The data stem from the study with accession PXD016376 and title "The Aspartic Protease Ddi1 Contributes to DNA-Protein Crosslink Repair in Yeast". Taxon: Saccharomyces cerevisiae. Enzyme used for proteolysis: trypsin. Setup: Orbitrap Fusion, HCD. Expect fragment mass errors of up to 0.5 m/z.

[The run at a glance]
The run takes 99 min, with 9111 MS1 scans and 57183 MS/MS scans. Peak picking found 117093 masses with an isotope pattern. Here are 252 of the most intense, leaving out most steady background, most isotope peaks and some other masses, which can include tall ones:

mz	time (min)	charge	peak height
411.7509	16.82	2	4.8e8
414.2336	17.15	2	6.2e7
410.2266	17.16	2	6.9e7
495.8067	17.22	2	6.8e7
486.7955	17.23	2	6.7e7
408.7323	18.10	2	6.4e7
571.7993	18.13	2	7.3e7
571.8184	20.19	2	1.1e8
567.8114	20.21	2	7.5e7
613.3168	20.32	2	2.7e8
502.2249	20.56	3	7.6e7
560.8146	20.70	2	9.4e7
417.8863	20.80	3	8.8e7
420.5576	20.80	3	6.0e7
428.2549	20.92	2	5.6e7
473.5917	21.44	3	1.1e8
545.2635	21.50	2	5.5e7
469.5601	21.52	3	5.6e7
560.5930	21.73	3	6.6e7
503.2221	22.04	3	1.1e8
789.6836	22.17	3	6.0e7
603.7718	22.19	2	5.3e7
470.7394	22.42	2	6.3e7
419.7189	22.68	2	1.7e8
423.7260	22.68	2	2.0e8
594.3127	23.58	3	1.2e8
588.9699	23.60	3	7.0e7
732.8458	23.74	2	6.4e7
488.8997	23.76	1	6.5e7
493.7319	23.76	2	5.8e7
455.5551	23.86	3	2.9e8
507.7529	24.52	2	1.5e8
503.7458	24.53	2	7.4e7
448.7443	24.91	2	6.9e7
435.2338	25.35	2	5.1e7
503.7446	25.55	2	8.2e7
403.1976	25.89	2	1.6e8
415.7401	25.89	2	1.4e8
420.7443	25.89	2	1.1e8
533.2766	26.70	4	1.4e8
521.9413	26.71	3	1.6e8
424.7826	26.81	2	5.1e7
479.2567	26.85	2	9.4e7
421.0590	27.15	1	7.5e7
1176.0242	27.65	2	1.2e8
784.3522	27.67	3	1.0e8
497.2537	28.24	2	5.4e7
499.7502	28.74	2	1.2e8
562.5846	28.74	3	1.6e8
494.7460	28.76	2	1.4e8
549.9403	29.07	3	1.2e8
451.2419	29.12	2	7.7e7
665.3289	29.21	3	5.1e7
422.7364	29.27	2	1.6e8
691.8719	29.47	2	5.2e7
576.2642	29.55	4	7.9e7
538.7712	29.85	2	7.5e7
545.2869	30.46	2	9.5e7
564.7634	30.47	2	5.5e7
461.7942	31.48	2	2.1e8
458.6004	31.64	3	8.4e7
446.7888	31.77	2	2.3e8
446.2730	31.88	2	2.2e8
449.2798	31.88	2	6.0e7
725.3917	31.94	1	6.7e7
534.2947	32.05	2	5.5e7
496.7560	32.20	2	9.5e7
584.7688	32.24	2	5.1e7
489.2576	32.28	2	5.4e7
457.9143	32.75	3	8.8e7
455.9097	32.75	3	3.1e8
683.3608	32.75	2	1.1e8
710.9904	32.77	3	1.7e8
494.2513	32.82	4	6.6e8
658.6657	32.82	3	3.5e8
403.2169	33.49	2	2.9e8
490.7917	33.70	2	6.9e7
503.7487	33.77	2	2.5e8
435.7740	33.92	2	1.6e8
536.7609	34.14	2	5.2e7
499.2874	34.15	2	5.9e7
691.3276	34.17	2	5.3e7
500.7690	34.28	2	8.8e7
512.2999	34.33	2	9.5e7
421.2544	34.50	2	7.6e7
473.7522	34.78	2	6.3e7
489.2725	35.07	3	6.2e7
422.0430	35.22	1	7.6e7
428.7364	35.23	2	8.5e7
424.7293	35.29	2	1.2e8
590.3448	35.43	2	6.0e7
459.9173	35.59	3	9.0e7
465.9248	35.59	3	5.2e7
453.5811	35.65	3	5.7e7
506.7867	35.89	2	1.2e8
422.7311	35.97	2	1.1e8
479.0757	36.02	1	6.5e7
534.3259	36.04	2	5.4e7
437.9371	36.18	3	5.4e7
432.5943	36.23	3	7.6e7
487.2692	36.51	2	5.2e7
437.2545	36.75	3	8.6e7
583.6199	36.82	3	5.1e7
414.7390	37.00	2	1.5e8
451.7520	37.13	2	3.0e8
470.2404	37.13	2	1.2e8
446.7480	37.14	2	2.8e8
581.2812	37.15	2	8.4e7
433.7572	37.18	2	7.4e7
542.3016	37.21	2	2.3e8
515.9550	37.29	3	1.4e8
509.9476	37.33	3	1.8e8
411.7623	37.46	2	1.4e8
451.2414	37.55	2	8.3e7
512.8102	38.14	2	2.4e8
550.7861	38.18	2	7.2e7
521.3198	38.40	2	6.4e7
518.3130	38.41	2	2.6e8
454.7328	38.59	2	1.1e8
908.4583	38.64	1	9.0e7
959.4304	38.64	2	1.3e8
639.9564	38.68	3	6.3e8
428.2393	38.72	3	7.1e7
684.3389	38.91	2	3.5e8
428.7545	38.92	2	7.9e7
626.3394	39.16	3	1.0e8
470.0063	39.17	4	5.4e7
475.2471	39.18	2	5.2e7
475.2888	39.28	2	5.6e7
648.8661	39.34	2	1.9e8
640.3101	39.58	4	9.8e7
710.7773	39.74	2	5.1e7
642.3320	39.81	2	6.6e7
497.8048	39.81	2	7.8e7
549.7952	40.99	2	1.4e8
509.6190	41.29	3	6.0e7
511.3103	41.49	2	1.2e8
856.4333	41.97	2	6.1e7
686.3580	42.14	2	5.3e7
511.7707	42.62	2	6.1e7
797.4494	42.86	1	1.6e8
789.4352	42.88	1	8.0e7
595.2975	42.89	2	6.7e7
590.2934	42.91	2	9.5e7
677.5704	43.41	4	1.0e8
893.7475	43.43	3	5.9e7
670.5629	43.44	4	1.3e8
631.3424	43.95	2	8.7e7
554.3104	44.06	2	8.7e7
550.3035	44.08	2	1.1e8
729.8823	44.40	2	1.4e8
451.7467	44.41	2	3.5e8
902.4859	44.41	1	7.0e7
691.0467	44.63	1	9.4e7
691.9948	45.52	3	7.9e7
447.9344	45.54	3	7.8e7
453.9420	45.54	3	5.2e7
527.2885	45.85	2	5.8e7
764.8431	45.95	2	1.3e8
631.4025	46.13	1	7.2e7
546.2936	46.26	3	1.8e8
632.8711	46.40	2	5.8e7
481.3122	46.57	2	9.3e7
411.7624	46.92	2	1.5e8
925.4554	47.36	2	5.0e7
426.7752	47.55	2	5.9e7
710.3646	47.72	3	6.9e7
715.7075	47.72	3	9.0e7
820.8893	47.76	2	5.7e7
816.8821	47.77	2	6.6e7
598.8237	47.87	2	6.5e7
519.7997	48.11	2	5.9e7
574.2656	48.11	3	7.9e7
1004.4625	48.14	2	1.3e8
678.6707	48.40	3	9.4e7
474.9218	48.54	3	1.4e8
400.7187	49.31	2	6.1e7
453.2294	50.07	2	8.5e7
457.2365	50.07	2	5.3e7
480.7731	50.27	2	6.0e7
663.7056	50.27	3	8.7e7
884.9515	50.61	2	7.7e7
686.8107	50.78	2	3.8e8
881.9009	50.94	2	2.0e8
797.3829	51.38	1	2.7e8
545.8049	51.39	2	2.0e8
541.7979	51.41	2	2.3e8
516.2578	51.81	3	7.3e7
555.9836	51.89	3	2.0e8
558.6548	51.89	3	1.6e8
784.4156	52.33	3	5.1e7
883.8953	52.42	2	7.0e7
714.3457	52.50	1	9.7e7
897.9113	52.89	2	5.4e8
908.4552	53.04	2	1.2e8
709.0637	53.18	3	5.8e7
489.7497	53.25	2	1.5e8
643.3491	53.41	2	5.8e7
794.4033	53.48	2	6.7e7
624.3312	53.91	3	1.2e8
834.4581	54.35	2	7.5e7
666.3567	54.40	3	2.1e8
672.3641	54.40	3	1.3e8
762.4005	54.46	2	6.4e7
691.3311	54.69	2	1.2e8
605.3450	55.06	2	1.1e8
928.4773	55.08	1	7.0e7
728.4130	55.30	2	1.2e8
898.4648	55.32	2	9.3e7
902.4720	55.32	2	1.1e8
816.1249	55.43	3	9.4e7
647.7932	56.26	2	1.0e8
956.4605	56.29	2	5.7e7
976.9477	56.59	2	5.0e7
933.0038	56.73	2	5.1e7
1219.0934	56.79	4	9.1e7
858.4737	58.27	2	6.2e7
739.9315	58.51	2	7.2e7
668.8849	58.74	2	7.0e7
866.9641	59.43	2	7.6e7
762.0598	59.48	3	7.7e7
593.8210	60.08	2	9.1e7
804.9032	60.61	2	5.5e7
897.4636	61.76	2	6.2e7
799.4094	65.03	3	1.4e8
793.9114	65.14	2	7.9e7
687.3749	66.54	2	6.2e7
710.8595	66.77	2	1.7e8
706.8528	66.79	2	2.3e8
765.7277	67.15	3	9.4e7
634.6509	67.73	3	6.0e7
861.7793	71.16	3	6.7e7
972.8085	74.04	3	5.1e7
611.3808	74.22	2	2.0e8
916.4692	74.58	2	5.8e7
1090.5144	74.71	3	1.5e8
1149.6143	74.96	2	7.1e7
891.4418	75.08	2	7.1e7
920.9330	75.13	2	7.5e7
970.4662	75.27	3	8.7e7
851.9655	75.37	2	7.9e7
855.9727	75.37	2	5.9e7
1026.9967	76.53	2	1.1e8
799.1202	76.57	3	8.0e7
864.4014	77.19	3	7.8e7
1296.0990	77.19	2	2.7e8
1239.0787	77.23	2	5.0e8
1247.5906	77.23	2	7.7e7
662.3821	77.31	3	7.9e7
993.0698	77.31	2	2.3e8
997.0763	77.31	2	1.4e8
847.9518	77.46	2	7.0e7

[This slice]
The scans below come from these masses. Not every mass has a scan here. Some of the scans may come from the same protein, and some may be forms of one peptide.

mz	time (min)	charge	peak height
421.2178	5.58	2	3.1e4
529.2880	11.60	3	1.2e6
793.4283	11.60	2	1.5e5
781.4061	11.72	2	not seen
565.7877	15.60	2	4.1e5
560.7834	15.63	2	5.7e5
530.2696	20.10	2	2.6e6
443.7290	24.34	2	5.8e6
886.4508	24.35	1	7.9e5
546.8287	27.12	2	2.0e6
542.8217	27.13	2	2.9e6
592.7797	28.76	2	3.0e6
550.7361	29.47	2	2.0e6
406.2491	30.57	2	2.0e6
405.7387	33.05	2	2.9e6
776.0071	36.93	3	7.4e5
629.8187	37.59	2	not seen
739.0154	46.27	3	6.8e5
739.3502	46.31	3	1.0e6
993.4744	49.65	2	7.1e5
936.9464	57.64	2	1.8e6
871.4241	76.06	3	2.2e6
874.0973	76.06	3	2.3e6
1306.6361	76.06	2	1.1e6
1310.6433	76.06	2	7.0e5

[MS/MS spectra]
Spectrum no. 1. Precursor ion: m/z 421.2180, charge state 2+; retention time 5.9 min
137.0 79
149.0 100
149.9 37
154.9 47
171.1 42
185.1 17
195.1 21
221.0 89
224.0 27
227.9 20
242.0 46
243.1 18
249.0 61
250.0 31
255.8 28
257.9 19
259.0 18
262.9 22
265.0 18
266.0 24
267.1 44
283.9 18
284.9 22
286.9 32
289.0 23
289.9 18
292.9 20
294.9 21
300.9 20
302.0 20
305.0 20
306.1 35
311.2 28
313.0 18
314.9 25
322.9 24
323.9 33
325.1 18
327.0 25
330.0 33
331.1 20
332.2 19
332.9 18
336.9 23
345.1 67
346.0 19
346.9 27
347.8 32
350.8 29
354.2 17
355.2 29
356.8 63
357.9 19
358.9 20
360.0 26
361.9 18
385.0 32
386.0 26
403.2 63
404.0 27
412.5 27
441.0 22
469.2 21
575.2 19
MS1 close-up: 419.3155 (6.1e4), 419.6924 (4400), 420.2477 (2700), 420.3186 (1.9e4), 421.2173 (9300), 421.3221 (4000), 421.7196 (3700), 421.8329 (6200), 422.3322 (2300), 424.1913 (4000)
Possible peptides:
1) EHGYLSK[+8.0142]: 99%
What each peak is:
- y1-H2O, 137.0
- y1, 154.9
- y2, 242.0
- b2-H2O, 249.0
- b2, 267.1
- b3, 323.9
- y3, 355.2
- y6²⁺, 356.8
- b4-H2O, 469.2
- y5, 575.2

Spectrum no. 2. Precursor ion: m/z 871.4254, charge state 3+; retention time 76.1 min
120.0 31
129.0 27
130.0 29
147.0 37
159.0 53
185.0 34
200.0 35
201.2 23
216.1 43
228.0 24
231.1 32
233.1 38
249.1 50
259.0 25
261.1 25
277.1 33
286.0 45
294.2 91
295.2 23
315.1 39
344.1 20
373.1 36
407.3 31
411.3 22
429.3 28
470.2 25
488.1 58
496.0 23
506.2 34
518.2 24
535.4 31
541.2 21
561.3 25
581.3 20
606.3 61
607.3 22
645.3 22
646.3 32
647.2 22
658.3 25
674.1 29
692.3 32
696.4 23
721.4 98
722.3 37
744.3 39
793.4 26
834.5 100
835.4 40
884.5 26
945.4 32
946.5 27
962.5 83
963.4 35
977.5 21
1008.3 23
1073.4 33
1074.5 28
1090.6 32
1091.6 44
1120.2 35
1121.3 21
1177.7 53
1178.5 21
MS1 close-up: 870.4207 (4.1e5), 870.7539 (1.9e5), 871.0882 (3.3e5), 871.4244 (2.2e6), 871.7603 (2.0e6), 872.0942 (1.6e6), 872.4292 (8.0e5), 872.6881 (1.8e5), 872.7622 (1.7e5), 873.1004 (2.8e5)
Possible peptides:
1) EFNDWTTNLSNLSQQLDAQIFK: 99%
What each peak is:
- immonium F, 120.0
- y1-H2O, 129.0
- y1-NH3, 130.0
- y1, 147.0
- immonium W, 159.0
- a2, 249.1
- b2-H2O, 259.0
- b2, 277.1
- y2, 294.2
- b3-H2O, 373.1
- y3, 407.3
- b4, 506.2
- y4-NH3, 518.2
- y4, 535.4
- b9²⁺, 561.3
- y5, 606.3
- y5 13C, 607.3
- y11²⁺, 646.3
- b5, 692.3
- y6, 721.4
- y6 13C, 722.3
- b6, 793.4
- y7, 834.5
- y7 13C, 835.4
- y8, 962.5
- y8 13C, 963.4
- b8, 1008.3
- y9, 1090.6
- y10, 1177.7
- y10 13C, 1178.5

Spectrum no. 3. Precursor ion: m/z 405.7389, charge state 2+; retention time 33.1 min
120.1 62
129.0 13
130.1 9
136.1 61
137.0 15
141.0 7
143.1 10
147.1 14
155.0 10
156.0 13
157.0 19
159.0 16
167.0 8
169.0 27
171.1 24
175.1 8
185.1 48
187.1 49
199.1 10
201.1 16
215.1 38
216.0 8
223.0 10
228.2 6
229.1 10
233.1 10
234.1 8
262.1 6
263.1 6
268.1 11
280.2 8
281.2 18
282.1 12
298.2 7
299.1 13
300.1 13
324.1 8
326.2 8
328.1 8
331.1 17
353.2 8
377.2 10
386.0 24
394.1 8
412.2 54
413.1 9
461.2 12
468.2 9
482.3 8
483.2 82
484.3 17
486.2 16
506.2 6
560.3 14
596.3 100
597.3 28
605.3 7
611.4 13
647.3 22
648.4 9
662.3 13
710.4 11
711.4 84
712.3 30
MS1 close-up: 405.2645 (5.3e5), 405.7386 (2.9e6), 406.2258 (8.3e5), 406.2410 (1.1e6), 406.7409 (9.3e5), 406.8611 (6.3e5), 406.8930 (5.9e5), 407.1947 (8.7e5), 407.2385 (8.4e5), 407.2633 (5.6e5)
Possible peptides:
1) VDLALNR[+10.0083]: 99%
What each peak is:
- y1-H2O, 167.0
- y1, 185.1
- a2, 187.1
- b2, 215.1
- y2-H2O, 281.2
- y2, 299.1
- b3, 328.1
- y3, 412.2
- y3 13C, 413.1
- y4, 483.2
- y4 13C, 484.3
- y5, 596.3
- y5 13C, 597.3
- y6, 711.4
- y6 13C, 712.3

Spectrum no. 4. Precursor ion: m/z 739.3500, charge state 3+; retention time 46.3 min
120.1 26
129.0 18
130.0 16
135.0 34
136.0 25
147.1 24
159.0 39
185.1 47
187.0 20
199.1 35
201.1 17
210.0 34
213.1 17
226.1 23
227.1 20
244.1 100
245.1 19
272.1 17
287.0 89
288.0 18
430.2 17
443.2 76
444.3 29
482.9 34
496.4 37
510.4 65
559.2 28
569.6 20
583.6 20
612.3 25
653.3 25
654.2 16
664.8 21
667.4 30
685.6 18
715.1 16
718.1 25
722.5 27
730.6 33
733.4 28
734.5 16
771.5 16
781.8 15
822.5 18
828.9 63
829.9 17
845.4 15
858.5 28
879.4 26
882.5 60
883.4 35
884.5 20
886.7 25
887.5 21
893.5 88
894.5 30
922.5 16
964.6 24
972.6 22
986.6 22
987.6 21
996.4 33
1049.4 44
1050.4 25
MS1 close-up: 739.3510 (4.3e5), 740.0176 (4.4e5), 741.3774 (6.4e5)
Possible peptides:
1) NRGDPITQHFGFGNDEWPK selected as M+1: 99%
What each peak is:
- immonium F, 120.1
- y1, 147.1
- immonium W, 159.0
- y2-H2O, 226.1
- y2, 244.1
- y3, 430.2
- b4, 443.2
- b4 13C, 444.3
- b9²⁺, 510.4
- y4, 559.2
- b11²⁺, 612.3
- b6, 653.3
- y11²⁺, 667.4
- y12-H2O²⁺, 722.5
- b14²⁺, 771.5
- y13²⁺, 781.8
- b15²⁺, 828.9
- y7, 845.4
- b8, 882.5
- b8 13C, 883.4
- y15²⁺, 886.7
- b16²⁺, 893.5
- b17²⁺, 986.6
- y9, 1049.4
- y9 13C, 1050.4

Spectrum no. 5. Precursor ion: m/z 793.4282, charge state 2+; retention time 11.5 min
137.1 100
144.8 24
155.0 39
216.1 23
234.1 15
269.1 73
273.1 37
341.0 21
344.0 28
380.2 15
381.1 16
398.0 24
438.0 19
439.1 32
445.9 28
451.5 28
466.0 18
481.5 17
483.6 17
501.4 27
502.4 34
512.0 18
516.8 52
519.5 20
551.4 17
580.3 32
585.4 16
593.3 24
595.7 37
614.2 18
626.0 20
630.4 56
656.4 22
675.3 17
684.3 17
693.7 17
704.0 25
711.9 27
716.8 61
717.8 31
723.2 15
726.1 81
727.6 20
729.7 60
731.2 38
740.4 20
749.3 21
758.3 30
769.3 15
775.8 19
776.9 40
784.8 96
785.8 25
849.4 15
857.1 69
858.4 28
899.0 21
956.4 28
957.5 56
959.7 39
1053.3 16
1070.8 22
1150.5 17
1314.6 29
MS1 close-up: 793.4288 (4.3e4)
Possible peptides:
1) K[+8.0142]K[+8.0142]EDLVTQTEENK[+8.0142]: 99%
What each peak is:
- y1-H2O, 137.1
- y1, 155.0
- y2, 269.1
- b2, 273.1
- y3-H2O, 380.2
- y3-NH3, 381.1
- y3, 398.0
- b5, 630.4
- y7, 857.1
- y8, 956.4

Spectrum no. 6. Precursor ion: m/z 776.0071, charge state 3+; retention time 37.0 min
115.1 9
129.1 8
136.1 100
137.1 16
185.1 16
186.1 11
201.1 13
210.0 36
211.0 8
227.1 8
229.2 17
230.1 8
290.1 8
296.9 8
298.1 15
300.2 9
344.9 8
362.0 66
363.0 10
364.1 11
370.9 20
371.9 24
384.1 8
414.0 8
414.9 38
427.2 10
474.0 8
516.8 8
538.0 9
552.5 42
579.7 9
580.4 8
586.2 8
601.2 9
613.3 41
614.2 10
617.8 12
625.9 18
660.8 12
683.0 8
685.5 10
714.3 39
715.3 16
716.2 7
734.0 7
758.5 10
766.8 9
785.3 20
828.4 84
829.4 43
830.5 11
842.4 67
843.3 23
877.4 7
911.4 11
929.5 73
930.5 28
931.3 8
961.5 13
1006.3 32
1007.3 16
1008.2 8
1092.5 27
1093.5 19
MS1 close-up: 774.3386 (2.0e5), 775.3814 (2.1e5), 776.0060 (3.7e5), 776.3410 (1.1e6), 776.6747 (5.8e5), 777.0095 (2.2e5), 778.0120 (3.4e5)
Possible peptides:
1) AGYNYHGNEPMYSGATGEELR[+10.0083]: 99%
What each peak is:
- b2, 129.1
- immonium Y, 136.1
- y1, 185.1
- y2, 298.1
- y3, 427.2
- b10²⁺, 552.5
- y5, 613.3
- y5 13C, 614.2
- b11²⁺, 617.8
- y12²⁺, 660.8
- y6, 714.3
- y6 13C, 715.3
- y7, 785.3
- y8, 842.4
- y8 13C, 843.3
- b8, 877.4
- y9-H2O, 911.4
- y9, 929.5
- y9 13C, 930.5
- b9, 1006.3
- b9 13C, 1007.3
- y10, 1092.5
- y10 13C, 1093.5

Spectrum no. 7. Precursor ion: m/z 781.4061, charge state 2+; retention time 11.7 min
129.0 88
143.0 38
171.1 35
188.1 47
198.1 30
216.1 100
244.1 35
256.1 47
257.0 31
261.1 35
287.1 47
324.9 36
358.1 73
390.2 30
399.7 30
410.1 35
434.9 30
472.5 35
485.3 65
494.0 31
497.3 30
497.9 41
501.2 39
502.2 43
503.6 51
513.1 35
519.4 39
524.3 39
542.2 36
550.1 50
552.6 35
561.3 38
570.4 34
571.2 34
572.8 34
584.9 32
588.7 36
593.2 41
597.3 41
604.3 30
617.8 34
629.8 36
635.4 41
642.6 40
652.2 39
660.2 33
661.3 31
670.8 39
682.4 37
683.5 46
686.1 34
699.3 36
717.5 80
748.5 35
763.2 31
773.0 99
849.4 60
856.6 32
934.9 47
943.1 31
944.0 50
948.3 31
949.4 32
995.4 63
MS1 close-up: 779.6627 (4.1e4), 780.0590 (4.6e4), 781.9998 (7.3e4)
Possible peptides:
1) KKEDLVTQTEENK: 99%
What each peak is:
- y2, 261.1
- y3, 390.2
- b4, 501.2
- y4, 519.4
- y12²⁺, 717.5
- y6, 748.5
- y7, 849.4
- y8, 948.3

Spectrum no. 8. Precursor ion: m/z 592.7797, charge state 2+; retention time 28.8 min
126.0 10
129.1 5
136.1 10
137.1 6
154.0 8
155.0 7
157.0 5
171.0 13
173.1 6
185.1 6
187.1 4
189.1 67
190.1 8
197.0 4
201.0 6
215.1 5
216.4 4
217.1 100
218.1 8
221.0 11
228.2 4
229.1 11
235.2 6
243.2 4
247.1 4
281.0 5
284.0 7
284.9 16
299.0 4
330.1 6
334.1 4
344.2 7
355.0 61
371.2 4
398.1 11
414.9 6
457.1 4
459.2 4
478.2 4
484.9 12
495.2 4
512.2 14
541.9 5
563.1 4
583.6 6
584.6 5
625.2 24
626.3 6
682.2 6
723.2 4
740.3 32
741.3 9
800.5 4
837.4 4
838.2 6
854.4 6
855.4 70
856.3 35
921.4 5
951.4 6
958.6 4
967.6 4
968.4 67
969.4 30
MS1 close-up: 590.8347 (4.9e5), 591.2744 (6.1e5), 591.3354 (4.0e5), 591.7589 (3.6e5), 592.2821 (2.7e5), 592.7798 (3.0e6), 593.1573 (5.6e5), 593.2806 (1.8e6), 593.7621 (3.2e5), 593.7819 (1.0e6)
Possible peptides:
1) SEIDDLNNEK[+8.0142]: 99%
What each peak is:
- a2, 189.1
- b2, 217.1
- y2, 284.0
- b3, 330.1
- y3, 398.1
- y8²⁺, 484.9
- y4-NH3, 495.2
- y4, 512.2
- y5, 625.2
- y5 13C, 626.3
- y6-NH3, 723.2
- y6, 740.3
- y6 13C, 741.3
- y7-NH3, 838.2
- y7, 855.4
- y7 13C, 856.3
- y8-NH3, 951.4
- y8, 968.4
- y8 13C, 969.4

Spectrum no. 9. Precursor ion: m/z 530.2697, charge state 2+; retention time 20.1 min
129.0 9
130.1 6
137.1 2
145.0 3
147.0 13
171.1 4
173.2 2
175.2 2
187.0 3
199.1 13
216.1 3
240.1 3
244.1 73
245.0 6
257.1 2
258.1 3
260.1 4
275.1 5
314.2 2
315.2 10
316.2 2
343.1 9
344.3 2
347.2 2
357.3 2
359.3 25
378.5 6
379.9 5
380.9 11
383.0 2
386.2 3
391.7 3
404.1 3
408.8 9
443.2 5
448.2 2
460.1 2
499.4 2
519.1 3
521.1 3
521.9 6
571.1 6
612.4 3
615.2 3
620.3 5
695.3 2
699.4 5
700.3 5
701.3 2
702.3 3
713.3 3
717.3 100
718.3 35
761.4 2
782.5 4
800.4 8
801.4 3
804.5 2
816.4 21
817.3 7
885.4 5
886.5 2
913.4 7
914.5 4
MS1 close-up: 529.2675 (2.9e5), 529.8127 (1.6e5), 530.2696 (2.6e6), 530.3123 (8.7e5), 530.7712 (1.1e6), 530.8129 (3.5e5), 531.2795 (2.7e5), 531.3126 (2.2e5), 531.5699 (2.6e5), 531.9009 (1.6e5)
Possible peptides:
1) SGVVPTDEQK: 99%
What each peak is:
- y1-H2O, 129.0
- b2, 145.0
- y1, 147.0
- a3, 216.1
- b3, 244.1
- y2-H2O, 257.1
- y2-NH3, 258.1
- y2, 275.1
- a4, 315.2
- b4, 343.1
- y6²⁺, 359.3
- y3-H2O, 386.2
- y3, 404.1
- y7²⁺, 408.8
- y4, 519.1
- y5, 620.3
- y6-H2O, 699.4
- y6-NH3, 700.3
- y6-NH3 13C, 701.3
- y6, 717.3
- y6 13C, 718.3
- y7, 816.4
- y7 13C, 817.3
- b9, 913.4
- b9 13C, 914.5

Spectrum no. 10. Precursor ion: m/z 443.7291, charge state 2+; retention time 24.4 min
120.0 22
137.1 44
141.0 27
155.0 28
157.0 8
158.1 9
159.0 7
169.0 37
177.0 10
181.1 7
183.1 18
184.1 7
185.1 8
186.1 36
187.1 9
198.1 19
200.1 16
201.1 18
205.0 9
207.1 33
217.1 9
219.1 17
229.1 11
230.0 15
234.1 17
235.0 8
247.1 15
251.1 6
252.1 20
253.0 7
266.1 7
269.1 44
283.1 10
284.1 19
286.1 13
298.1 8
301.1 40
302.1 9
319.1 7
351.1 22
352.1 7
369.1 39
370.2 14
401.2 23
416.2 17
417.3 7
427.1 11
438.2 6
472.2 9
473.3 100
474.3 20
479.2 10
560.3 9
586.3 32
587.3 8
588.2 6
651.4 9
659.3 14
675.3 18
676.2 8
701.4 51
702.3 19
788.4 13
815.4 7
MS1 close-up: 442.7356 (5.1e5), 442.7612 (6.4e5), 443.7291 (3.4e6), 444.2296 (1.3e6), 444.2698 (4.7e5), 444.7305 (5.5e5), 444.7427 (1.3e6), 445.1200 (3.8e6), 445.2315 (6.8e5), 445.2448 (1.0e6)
Possible peptides:
1) ANDIGFNK[+8.0142]: 99%
What each peak is:
- immonium F, 120.0
- y1-H2O, 137.1
- y1, 155.0
- a2, 158.1
- b2-NH3, 169.0
- b2, 186.1
- y2-H2O, 251.1
- y2-NH3, 252.1
- y2, 269.1
- b3-H2O, 283.1
- b3-NH3, 284.1
- b3, 301.1
- y6²⁺, 351.1
- y3, 416.2
- y3 13C, 417.3
- y4, 473.3
- y4 13C, 474.3
- y5, 586.3
- y5 13C, 587.3
- y6, 701.4
- y6 13C, 702.3
- y7, 815.4

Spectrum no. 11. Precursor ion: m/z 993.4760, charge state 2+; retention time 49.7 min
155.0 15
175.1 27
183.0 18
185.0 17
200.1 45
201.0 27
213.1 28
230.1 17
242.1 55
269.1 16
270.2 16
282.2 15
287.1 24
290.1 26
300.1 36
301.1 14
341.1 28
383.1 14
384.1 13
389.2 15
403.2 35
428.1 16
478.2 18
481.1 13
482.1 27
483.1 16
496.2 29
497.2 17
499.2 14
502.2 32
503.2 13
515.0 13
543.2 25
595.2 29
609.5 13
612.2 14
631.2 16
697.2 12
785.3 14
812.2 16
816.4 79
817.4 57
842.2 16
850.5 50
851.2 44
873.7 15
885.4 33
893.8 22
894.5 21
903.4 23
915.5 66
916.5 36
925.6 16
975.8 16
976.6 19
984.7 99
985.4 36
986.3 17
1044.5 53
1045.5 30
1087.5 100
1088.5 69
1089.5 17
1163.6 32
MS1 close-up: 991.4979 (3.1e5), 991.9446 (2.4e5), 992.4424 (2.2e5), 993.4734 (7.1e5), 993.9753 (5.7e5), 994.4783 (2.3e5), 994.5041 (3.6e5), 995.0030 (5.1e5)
Possible peptides:
1) QASPDQSDLEVGQEVLDR: 99%
What each peak is:
- y1, 175.1
- b2-NH3, 183.0
- b2, 200.1
- b3-H2O, 269.1
- b3-NH3, 270.2
- b3, 287.1
- y2, 290.1
- b4, 384.1
- y3, 403.2
- b5-H2O, 481.1
- b5-NH3, 482.1
- b5, 499.2
- y4, 502.2
- y4 13C, 503.2
- y5, 631.2
- b7-NH3, 697.2
- b8-NH3, 812.2
- y7, 816.4
- y15²⁺, 850.5
- y8, 915.5
- y8 13C, 916.5
- precursor-H2O²⁺, 984.7
- y9, 1044.5
- y9 13C, 1045.5

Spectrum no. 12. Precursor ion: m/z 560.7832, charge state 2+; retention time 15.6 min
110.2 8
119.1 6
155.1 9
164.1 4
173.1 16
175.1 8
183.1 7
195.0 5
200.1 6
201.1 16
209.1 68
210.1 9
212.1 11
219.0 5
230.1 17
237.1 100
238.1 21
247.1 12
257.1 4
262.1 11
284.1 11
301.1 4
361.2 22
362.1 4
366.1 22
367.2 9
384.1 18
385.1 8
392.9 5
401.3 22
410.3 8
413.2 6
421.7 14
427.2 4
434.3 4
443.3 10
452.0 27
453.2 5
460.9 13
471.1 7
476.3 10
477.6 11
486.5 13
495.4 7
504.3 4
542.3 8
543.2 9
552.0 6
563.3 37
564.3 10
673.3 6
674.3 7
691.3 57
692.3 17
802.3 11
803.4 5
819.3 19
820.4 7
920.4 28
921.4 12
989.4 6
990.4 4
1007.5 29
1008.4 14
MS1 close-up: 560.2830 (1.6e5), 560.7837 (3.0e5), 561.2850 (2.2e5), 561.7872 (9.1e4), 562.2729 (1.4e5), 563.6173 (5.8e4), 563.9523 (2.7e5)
Possible peptides:
1) ISTQQSDVSR: 99%
What each peak is:
- a2, 173.1
- y1, 175.1
- b2-H2O, 183.1
- b2, 201.1
- y2, 262.1
- b3-H2O, 284.1
- y3, 361.2
- y3 13C, 362.1
- y7-H2O²⁺, 401.3
- y7²⁺, 410.3
- b4-NH3, 413.2
- y8²⁺, 460.9
- y4, 476.3
- y9²⁺, 504.3
- precursor-H2O²⁺, 552.0
- y5, 563.3
- y5 13C, 564.3
- y6-H2O, 673.3
- y6-NH3, 674.3
- y6, 691.3
- y6 13C, 692.3
- y7-NH3, 802.3
- y7-NH3 13C, 803.4
- y7, 819.3
- y7 13C, 820.4
- y8, 920.4
- y8 13C, 921.4
- y9-H2O, 989.4
- y9, 1007.5
- y9 13C, 1008.4

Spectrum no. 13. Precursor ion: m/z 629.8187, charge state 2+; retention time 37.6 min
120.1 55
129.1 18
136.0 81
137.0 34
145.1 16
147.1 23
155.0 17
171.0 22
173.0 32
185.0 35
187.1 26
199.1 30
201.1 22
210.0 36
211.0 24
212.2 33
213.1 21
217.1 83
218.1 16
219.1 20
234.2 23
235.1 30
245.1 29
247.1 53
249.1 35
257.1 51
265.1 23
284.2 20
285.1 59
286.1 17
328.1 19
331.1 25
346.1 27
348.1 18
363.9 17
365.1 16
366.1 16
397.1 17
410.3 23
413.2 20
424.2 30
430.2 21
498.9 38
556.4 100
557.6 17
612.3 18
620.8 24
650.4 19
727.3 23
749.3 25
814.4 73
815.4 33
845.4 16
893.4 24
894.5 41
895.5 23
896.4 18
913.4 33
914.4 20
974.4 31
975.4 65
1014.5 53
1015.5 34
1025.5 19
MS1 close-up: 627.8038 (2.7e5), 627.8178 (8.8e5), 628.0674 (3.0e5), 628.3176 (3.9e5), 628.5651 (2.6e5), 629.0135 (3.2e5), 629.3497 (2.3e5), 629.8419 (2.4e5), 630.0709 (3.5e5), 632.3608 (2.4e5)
Possible peptides:
1) FPTVSATSAYSK: 99%
What each peak is:
- y1-H2O, 129.1
- immonium Y, 136.0
- y1, 147.1
- a2, 217.1
- y2, 234.2
- b2, 245.1
- b3-H2O, 328.1
- b3, 346.1
- y3, 397.1
- y11²⁺, 556.4
- precursor-H2O²⁺, 620.8
- y7, 727.3
- y8, 814.4
- y8 13C, 815.4
- y9, 913.4
- y9 13C, 914.4
- y10, 1014.5
- y10 13C, 1015.5
- b10, 1025.5

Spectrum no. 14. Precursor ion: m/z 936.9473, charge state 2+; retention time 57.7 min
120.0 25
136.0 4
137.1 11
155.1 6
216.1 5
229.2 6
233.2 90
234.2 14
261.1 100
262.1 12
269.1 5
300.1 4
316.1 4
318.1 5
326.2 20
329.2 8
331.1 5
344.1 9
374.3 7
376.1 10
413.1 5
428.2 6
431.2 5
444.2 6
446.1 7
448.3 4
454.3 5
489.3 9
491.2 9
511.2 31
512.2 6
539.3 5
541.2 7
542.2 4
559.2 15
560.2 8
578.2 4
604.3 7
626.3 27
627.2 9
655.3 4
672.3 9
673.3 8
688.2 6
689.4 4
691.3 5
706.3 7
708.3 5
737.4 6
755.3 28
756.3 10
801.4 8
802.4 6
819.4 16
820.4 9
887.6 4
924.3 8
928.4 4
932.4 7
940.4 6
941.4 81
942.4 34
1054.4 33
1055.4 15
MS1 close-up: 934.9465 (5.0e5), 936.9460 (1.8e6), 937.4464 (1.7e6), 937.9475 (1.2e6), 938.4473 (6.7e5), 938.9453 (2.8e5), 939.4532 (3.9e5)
Possible peptides:
1) IFIDDSQIWEDGQGNK[+8.0142]: 99%
What each peak is:
- immonium F, 120.0
- y1-H2O, 137.1
- y1, 155.1
- a2, 233.2
- b2, 261.1
- y2, 269.1
- y3, 326.2
- b3, 374.3
- y4, 454.3
- b4, 489.3
- y5, 511.2
- y5 13C, 512.2
- b5, 604.3
- y6, 626.3
- y6 13C, 627.2
- b6, 691.3
- y7-H2O, 737.4
- y7, 755.3
- y7 13C, 756.3
- b7-H2O, 801.4
- b7, 819.4
- b7 13C, 820.4
- y8-NH3, 924.3
- b8, 932.4
- y8, 941.4
- y8 13C, 942.4
- y9, 1054.4
- y9 13C, 1055.4

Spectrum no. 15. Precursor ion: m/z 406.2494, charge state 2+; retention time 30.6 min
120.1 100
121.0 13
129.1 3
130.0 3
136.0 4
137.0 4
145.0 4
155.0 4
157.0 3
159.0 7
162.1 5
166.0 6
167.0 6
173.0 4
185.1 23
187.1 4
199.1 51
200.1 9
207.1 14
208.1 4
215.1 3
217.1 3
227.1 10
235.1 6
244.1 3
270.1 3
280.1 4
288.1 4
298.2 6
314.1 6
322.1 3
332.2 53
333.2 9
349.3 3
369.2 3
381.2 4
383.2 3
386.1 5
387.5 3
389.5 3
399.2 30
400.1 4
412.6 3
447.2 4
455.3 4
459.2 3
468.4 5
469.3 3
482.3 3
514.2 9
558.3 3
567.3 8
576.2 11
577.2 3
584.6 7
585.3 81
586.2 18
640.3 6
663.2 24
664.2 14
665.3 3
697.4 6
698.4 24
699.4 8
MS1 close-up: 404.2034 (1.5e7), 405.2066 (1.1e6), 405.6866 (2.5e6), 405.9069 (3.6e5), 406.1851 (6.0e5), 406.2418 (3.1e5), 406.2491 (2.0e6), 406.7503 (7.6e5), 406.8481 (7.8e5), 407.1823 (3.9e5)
Possible peptides:
1) IIADTLR[+10.0083]: 99%
What each peak is:
- y1, 185.1
- a2, 199.1
- b2, 227.1
- a3, 270.1
- y3-H2O, 381.2
- y3, 399.2
- y3 13C, 400.1
- y4 or b5, 514.2
- y5-H2O, 567.3
- y5, 585.3
- y5 13C, 586.2
- y6, 698.4
- y6 13C, 699.4

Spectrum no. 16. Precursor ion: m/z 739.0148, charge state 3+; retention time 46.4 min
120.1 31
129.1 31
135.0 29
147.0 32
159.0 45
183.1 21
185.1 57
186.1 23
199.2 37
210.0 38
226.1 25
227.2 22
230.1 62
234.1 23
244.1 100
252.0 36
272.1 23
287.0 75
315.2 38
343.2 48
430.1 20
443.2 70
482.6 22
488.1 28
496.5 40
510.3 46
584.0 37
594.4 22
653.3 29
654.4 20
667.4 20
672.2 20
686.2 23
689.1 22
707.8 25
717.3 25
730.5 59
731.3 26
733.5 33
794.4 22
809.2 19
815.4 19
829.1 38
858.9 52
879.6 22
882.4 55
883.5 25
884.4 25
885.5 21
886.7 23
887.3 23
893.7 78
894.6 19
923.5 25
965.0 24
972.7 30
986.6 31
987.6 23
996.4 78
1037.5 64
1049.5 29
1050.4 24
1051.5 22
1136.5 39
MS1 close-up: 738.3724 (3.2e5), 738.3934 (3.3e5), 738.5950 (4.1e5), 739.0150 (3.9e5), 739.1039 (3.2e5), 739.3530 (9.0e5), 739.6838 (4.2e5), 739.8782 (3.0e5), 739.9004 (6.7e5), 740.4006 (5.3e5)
Possible peptides:
1) NRGDPITQHFGFGNDEWPK: 99%
What each peak is:
- immonium F, 120.1
- y1-H2O, 129.1
- y1, 147.0
- immonium W, 159.0
- y2-H2O, 226.1
- y2, 244.1
- y3, 430.1
- b4, 443.2
- y12³⁺, 488.1
- b9²⁺, 510.3
- b10²⁺, 584.0
- b6, 653.3
- y11²⁺, 667.4
- b12²⁺, 686.2
- b15²⁺, 829.1
- b8, 882.4
- b8 13C, 883.5
- y15²⁺, 887.3
- b16²⁺, 893.7
- y17²⁺, 972.7
- b17²⁺, 986.6
- y9, 1049.5
- y9 13C, 1050.4

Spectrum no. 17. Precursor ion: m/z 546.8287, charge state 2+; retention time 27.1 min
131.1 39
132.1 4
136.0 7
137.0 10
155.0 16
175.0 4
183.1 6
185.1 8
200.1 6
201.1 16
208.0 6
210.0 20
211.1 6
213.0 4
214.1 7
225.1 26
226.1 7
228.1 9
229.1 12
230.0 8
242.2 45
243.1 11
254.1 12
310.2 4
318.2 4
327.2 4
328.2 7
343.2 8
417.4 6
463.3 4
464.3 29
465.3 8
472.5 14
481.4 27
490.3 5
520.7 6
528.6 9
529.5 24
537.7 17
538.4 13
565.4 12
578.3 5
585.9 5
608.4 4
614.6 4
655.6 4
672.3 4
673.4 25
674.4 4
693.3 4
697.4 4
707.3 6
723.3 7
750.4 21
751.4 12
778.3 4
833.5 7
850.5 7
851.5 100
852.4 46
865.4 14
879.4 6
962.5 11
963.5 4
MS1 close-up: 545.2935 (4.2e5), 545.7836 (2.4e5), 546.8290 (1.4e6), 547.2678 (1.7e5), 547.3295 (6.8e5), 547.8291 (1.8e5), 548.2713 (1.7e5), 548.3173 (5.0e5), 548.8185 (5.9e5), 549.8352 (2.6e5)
Possible peptides:
1) LQTGQTPIVK[+8.0142]: 99%
What each peak is:
- y1-H2O, 137.0
- y1, 155.0
- a2, 214.1
- b2-NH3, 225.1
- b2, 242.2
- y2, 254.1
- b3, 343.2
- y4, 464.3
- y4 13C, 465.3
- y9-H2O²⁺, 481.4
- y9²⁺, 490.3
- precursor-H2O²⁺, 537.7
- y5, 565.4
- y6, 693.3
- y7, 750.4
- y7 13C, 751.4
- y8-H2O, 833.5
- y8, 851.5
- y8 13C, 852.4
- y9-NH3, 962.5
- y9-NH3 13C, 963.5

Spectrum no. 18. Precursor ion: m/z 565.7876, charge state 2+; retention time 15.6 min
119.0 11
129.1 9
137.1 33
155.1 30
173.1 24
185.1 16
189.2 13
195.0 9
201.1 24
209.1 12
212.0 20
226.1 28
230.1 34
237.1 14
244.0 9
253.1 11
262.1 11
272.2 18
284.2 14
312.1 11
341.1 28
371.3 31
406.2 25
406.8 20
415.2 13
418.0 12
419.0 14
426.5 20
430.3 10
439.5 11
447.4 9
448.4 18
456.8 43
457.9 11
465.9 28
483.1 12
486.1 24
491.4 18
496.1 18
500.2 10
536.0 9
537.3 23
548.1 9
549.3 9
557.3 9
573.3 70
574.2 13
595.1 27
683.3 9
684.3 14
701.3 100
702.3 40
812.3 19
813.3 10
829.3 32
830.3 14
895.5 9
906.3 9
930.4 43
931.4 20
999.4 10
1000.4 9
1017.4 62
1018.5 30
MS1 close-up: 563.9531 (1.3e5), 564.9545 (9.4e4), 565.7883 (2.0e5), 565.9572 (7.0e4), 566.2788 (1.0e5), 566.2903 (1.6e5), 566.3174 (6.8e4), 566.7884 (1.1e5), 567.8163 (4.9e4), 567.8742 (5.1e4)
Compared with scan 12, this peptide measures about 10.01 Da heavier. Shared peaks include scan 12's b2. Moved by the same mass: scan 12's y1 to 185.1, y2 to 272.2, y3 to 371.3, y4 to 486.1, y5 to 573.3.
Possible peptides:
1) ISTQQSDVSR[+10.0083]: 99%
What each peak is:
- a2, 173.1
- y1, 185.1
- b2, 201.1
- y2, 272.2
- b3-H2O, 284.2
- y3, 371.3
- y7²⁺, 415.2
- b4, 430.3
- y8²⁺, 465.9
- y4, 486.1
- y5, 573.3
- y5 13C, 574.2
- y6-H2O, 683.3
- y6-NH3, 684.3
- y6, 701.3
- y6 13C, 702.3
- y7, 829.3
- y7 13C, 830.3
- y8, 930.4
- y8 13C, 931.4
- y9-H2O, 999.4
- y9, 1017.4
- y9 13C, 1018.5

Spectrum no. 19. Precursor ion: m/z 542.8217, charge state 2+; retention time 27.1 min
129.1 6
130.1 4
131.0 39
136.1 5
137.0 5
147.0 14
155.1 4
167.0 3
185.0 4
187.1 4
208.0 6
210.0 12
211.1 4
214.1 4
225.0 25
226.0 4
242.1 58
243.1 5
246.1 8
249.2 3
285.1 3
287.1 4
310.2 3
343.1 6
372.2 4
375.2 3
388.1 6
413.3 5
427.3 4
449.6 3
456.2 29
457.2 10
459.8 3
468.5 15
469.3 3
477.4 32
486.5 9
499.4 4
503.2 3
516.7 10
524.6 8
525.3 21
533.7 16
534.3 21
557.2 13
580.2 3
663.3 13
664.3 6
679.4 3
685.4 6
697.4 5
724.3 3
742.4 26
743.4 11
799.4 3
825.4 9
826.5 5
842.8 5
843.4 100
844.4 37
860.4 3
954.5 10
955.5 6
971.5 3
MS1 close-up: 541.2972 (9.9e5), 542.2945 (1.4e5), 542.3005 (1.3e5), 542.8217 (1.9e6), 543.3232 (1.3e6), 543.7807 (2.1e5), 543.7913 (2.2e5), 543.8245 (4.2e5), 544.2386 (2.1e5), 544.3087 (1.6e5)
Compared with scan 17, this peptide measures about 8.01 Da lighter. Shared peaks include scan 17's b2 and b3. Shifted by that mass: scan 17's y1 to 147.0, y2 to 246.1, y4 to 456.2, y5 to 557.2, y6 to 685.4.
Possible peptides:
1) LQTGQTPIVK: 99%
What each peak is:
- y1-H2O, 129.1
- y1, 147.0
- a2, 214.1
- b2-NH3, 225.0
- b2, 242.1
- y2, 246.1
- b3, 343.1
- a4, 372.2
- y4, 456.2
- y4 13C, 457.2
- y9-H2O²⁺, 477.4
- y9²⁺, 486.5
- precursor-H2O²⁺, 533.7
- y5, 557.2
- y6, 685.4
- y7-H2O, 724.3
- y7, 742.4
- y7 13C, 743.4
- y8-H2O, 825.4
- y8, 843.4
- y8 13C, 844.4
- y9-NH3, 954.5
- y9-NH3 13C, 955.5
- y9, 971.5

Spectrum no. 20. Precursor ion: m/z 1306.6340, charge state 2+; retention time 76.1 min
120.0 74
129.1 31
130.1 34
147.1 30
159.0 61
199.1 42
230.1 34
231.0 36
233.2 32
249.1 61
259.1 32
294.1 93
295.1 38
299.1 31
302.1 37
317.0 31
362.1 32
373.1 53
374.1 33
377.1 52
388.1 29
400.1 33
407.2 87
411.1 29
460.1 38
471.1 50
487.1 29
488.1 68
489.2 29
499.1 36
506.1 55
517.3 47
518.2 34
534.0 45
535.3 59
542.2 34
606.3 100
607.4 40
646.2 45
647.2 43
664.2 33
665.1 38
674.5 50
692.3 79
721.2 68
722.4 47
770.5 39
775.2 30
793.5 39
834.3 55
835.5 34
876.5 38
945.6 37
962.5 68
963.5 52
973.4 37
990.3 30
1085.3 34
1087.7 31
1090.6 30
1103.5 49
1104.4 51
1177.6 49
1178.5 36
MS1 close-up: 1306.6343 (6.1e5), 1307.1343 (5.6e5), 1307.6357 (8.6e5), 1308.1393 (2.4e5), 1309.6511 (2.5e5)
The same neutral mass as scan 2, at another charge and at about the same time. Shared peaks include that scan's y3, y4, y5, y6, y7, y8, y9 and y10.
Possible peptides:
1) EFNDWTTNLSNLSQQLDAQIFK: 99%
What each peak is:
- immonium F, 120.0
- y1-H2O, 129.1
- y1, 147.1
- immonium W, 159.0
- a2, 249.1
- b2-H2O, 259.1
- y2, 294.1
- b3-H2O, 373.1
- y3, 407.2
- b4-H2O, 488.1
- b4-H2O 13C, 489.2
- b4, 506.1
- y4-H2O, 517.3
- y4, 535.3
- y5, 606.3
- y5 13C, 607.4
- b5, 692.3
- y6, 721.2
- b6-H2O, 775.2
- y7, 834.3
- y7 13C, 835.5
- y8, 962.5
- y8 13C, 963.5
- b8-H2O, 990.3
- y9, 1090.6
- b9-H2O, 1103.5
- b9-NH3, 1104.4
- y10, 1177.6
- y10 13C, 1178.5

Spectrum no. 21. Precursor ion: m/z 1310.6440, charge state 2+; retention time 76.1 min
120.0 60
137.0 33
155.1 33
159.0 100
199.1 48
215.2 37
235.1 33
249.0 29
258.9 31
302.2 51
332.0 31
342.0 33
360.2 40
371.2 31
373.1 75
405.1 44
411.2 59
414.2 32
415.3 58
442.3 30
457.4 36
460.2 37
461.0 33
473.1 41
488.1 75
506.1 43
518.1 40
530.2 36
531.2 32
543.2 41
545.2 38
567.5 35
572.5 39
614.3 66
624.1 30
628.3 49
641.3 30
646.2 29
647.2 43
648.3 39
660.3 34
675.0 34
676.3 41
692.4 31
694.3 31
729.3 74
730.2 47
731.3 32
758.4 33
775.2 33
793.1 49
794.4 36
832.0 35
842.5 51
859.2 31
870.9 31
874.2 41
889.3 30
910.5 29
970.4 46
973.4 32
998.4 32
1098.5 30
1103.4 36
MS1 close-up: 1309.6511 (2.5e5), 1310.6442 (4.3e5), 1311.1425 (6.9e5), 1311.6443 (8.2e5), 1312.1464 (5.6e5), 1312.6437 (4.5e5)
Relative to scan 2, this peptide measures about 8.02 Da heavier. Shared peaks include that scan's b4, b5 and b6. Moved by the same mass: scan 2's y1 to 155.1, y2 to 302.2, y3 to 415.3, y4 to 543.2, y5 to 614.3.
Possible peptides:
1) EFNDWTTNLSNLSQQLDAQIFK[+8.0142]: 99%
What each peak is:
- immonium F, 120.0
- y1-H2O, 137.0
- y1, 155.1
- immonium W, 159.0
- a2, 249.0
- y2, 302.2
- b3-H2O, 373.1
- y3, 415.3
- b4-H2O, 488.1
- b4, 506.1
- y4, 543.2
- y5, 614.3
- b5, 692.4
- y6, 729.3
- b6-H2O, 775.2
- b6, 793.1
- y7, 842.5
- y8, 970.4
- y9, 1098.5
- b9-H2O, 1103.4

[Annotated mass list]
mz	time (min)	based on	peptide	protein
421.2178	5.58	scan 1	EHGYLSK[+8.0142]	YGR130C
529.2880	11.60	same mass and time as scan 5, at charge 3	K[+8.0142]K[+8.0142]EDLVTQTEENK[+8.0142]	YGR130C
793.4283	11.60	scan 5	K[+8.0142]K[+8.0142]EDLVTQTEENK[+8.0142]	YGR130C
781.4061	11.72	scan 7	KKEDLVTQTEENK	YGR130C
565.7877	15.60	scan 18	ISTQQSDVSR[+10.0083]	RPA135
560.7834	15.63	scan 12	ISTQQSDVSR	RPA135
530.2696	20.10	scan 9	SGVVPTDEQK	YGR130C
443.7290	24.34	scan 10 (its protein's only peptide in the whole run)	ANDIGFNK[+8.0142]	RPS29A (rests on one peptide)
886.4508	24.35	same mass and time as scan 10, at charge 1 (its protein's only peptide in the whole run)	ANDIGFNK[+8.0142]	RPS29A (rests on one peptide)
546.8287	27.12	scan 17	LQTGQTPIVK[+8.0142]	RPA135
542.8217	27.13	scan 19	LQTGQTPIVK	RPA135
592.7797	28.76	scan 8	SEIDDLNNEK[+8.0142]	YGR130C
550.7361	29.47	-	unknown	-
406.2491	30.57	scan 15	IIADTLR[+10.0083]	RPA135
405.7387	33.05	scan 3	VDLALNR[+10.0083]	RPA135
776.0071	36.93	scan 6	AGYNYHGNEPMYSGATGEELR[+10.0083]	RPA135
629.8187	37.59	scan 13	FPTVSATSAYSK	YGR130C
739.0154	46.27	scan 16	NRGDPITQHFGFGNDEWPK	RPA135
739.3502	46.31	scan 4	NRGDPITQHFGFGNDEWPK selected as M+1	RPA135
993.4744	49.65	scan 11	QASPDQSDLEVGQEVLDR	RPA135
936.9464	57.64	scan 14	IFIDDSQIWEDGQGNK[+8.0142]	RPA135
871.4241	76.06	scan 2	EFNDWTTNLSNLSQQLDAQIFK	YGR130C
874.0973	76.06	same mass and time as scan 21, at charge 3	EFNDWTTNLSNLSQQLDAQIFK[+8.0142]	YGR130C
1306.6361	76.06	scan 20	EFNDWTTNLSNLSQQLDAQIFK	YGR130C
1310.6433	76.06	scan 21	EFNDWTTNLSNLSQQLDAQIFK[+8.0142]	YGR130C

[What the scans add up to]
- Scans 1, 2, 5, 7, 8, 9, 13, 20 and 21: 6 peptides of Uncharacterized protein YGR130C (YGR130C, P53278). These scans cover residues 80-91, 286-295, 413-419, 535-544, 550-571 and 592-604 of its 816 residues.
- Scans 3, 4, 6, 11, 12, 14, 15, 16, 17, 18 and 19: 8 peptides of DNA-directed RNA polymerase I subunit RPA135 (RPA135, P22138). These scans cover residues 339-356, 551-560, 603-609, 744-753, 809-834, 1003-1023 and 1151-1166 of its 1203 residues.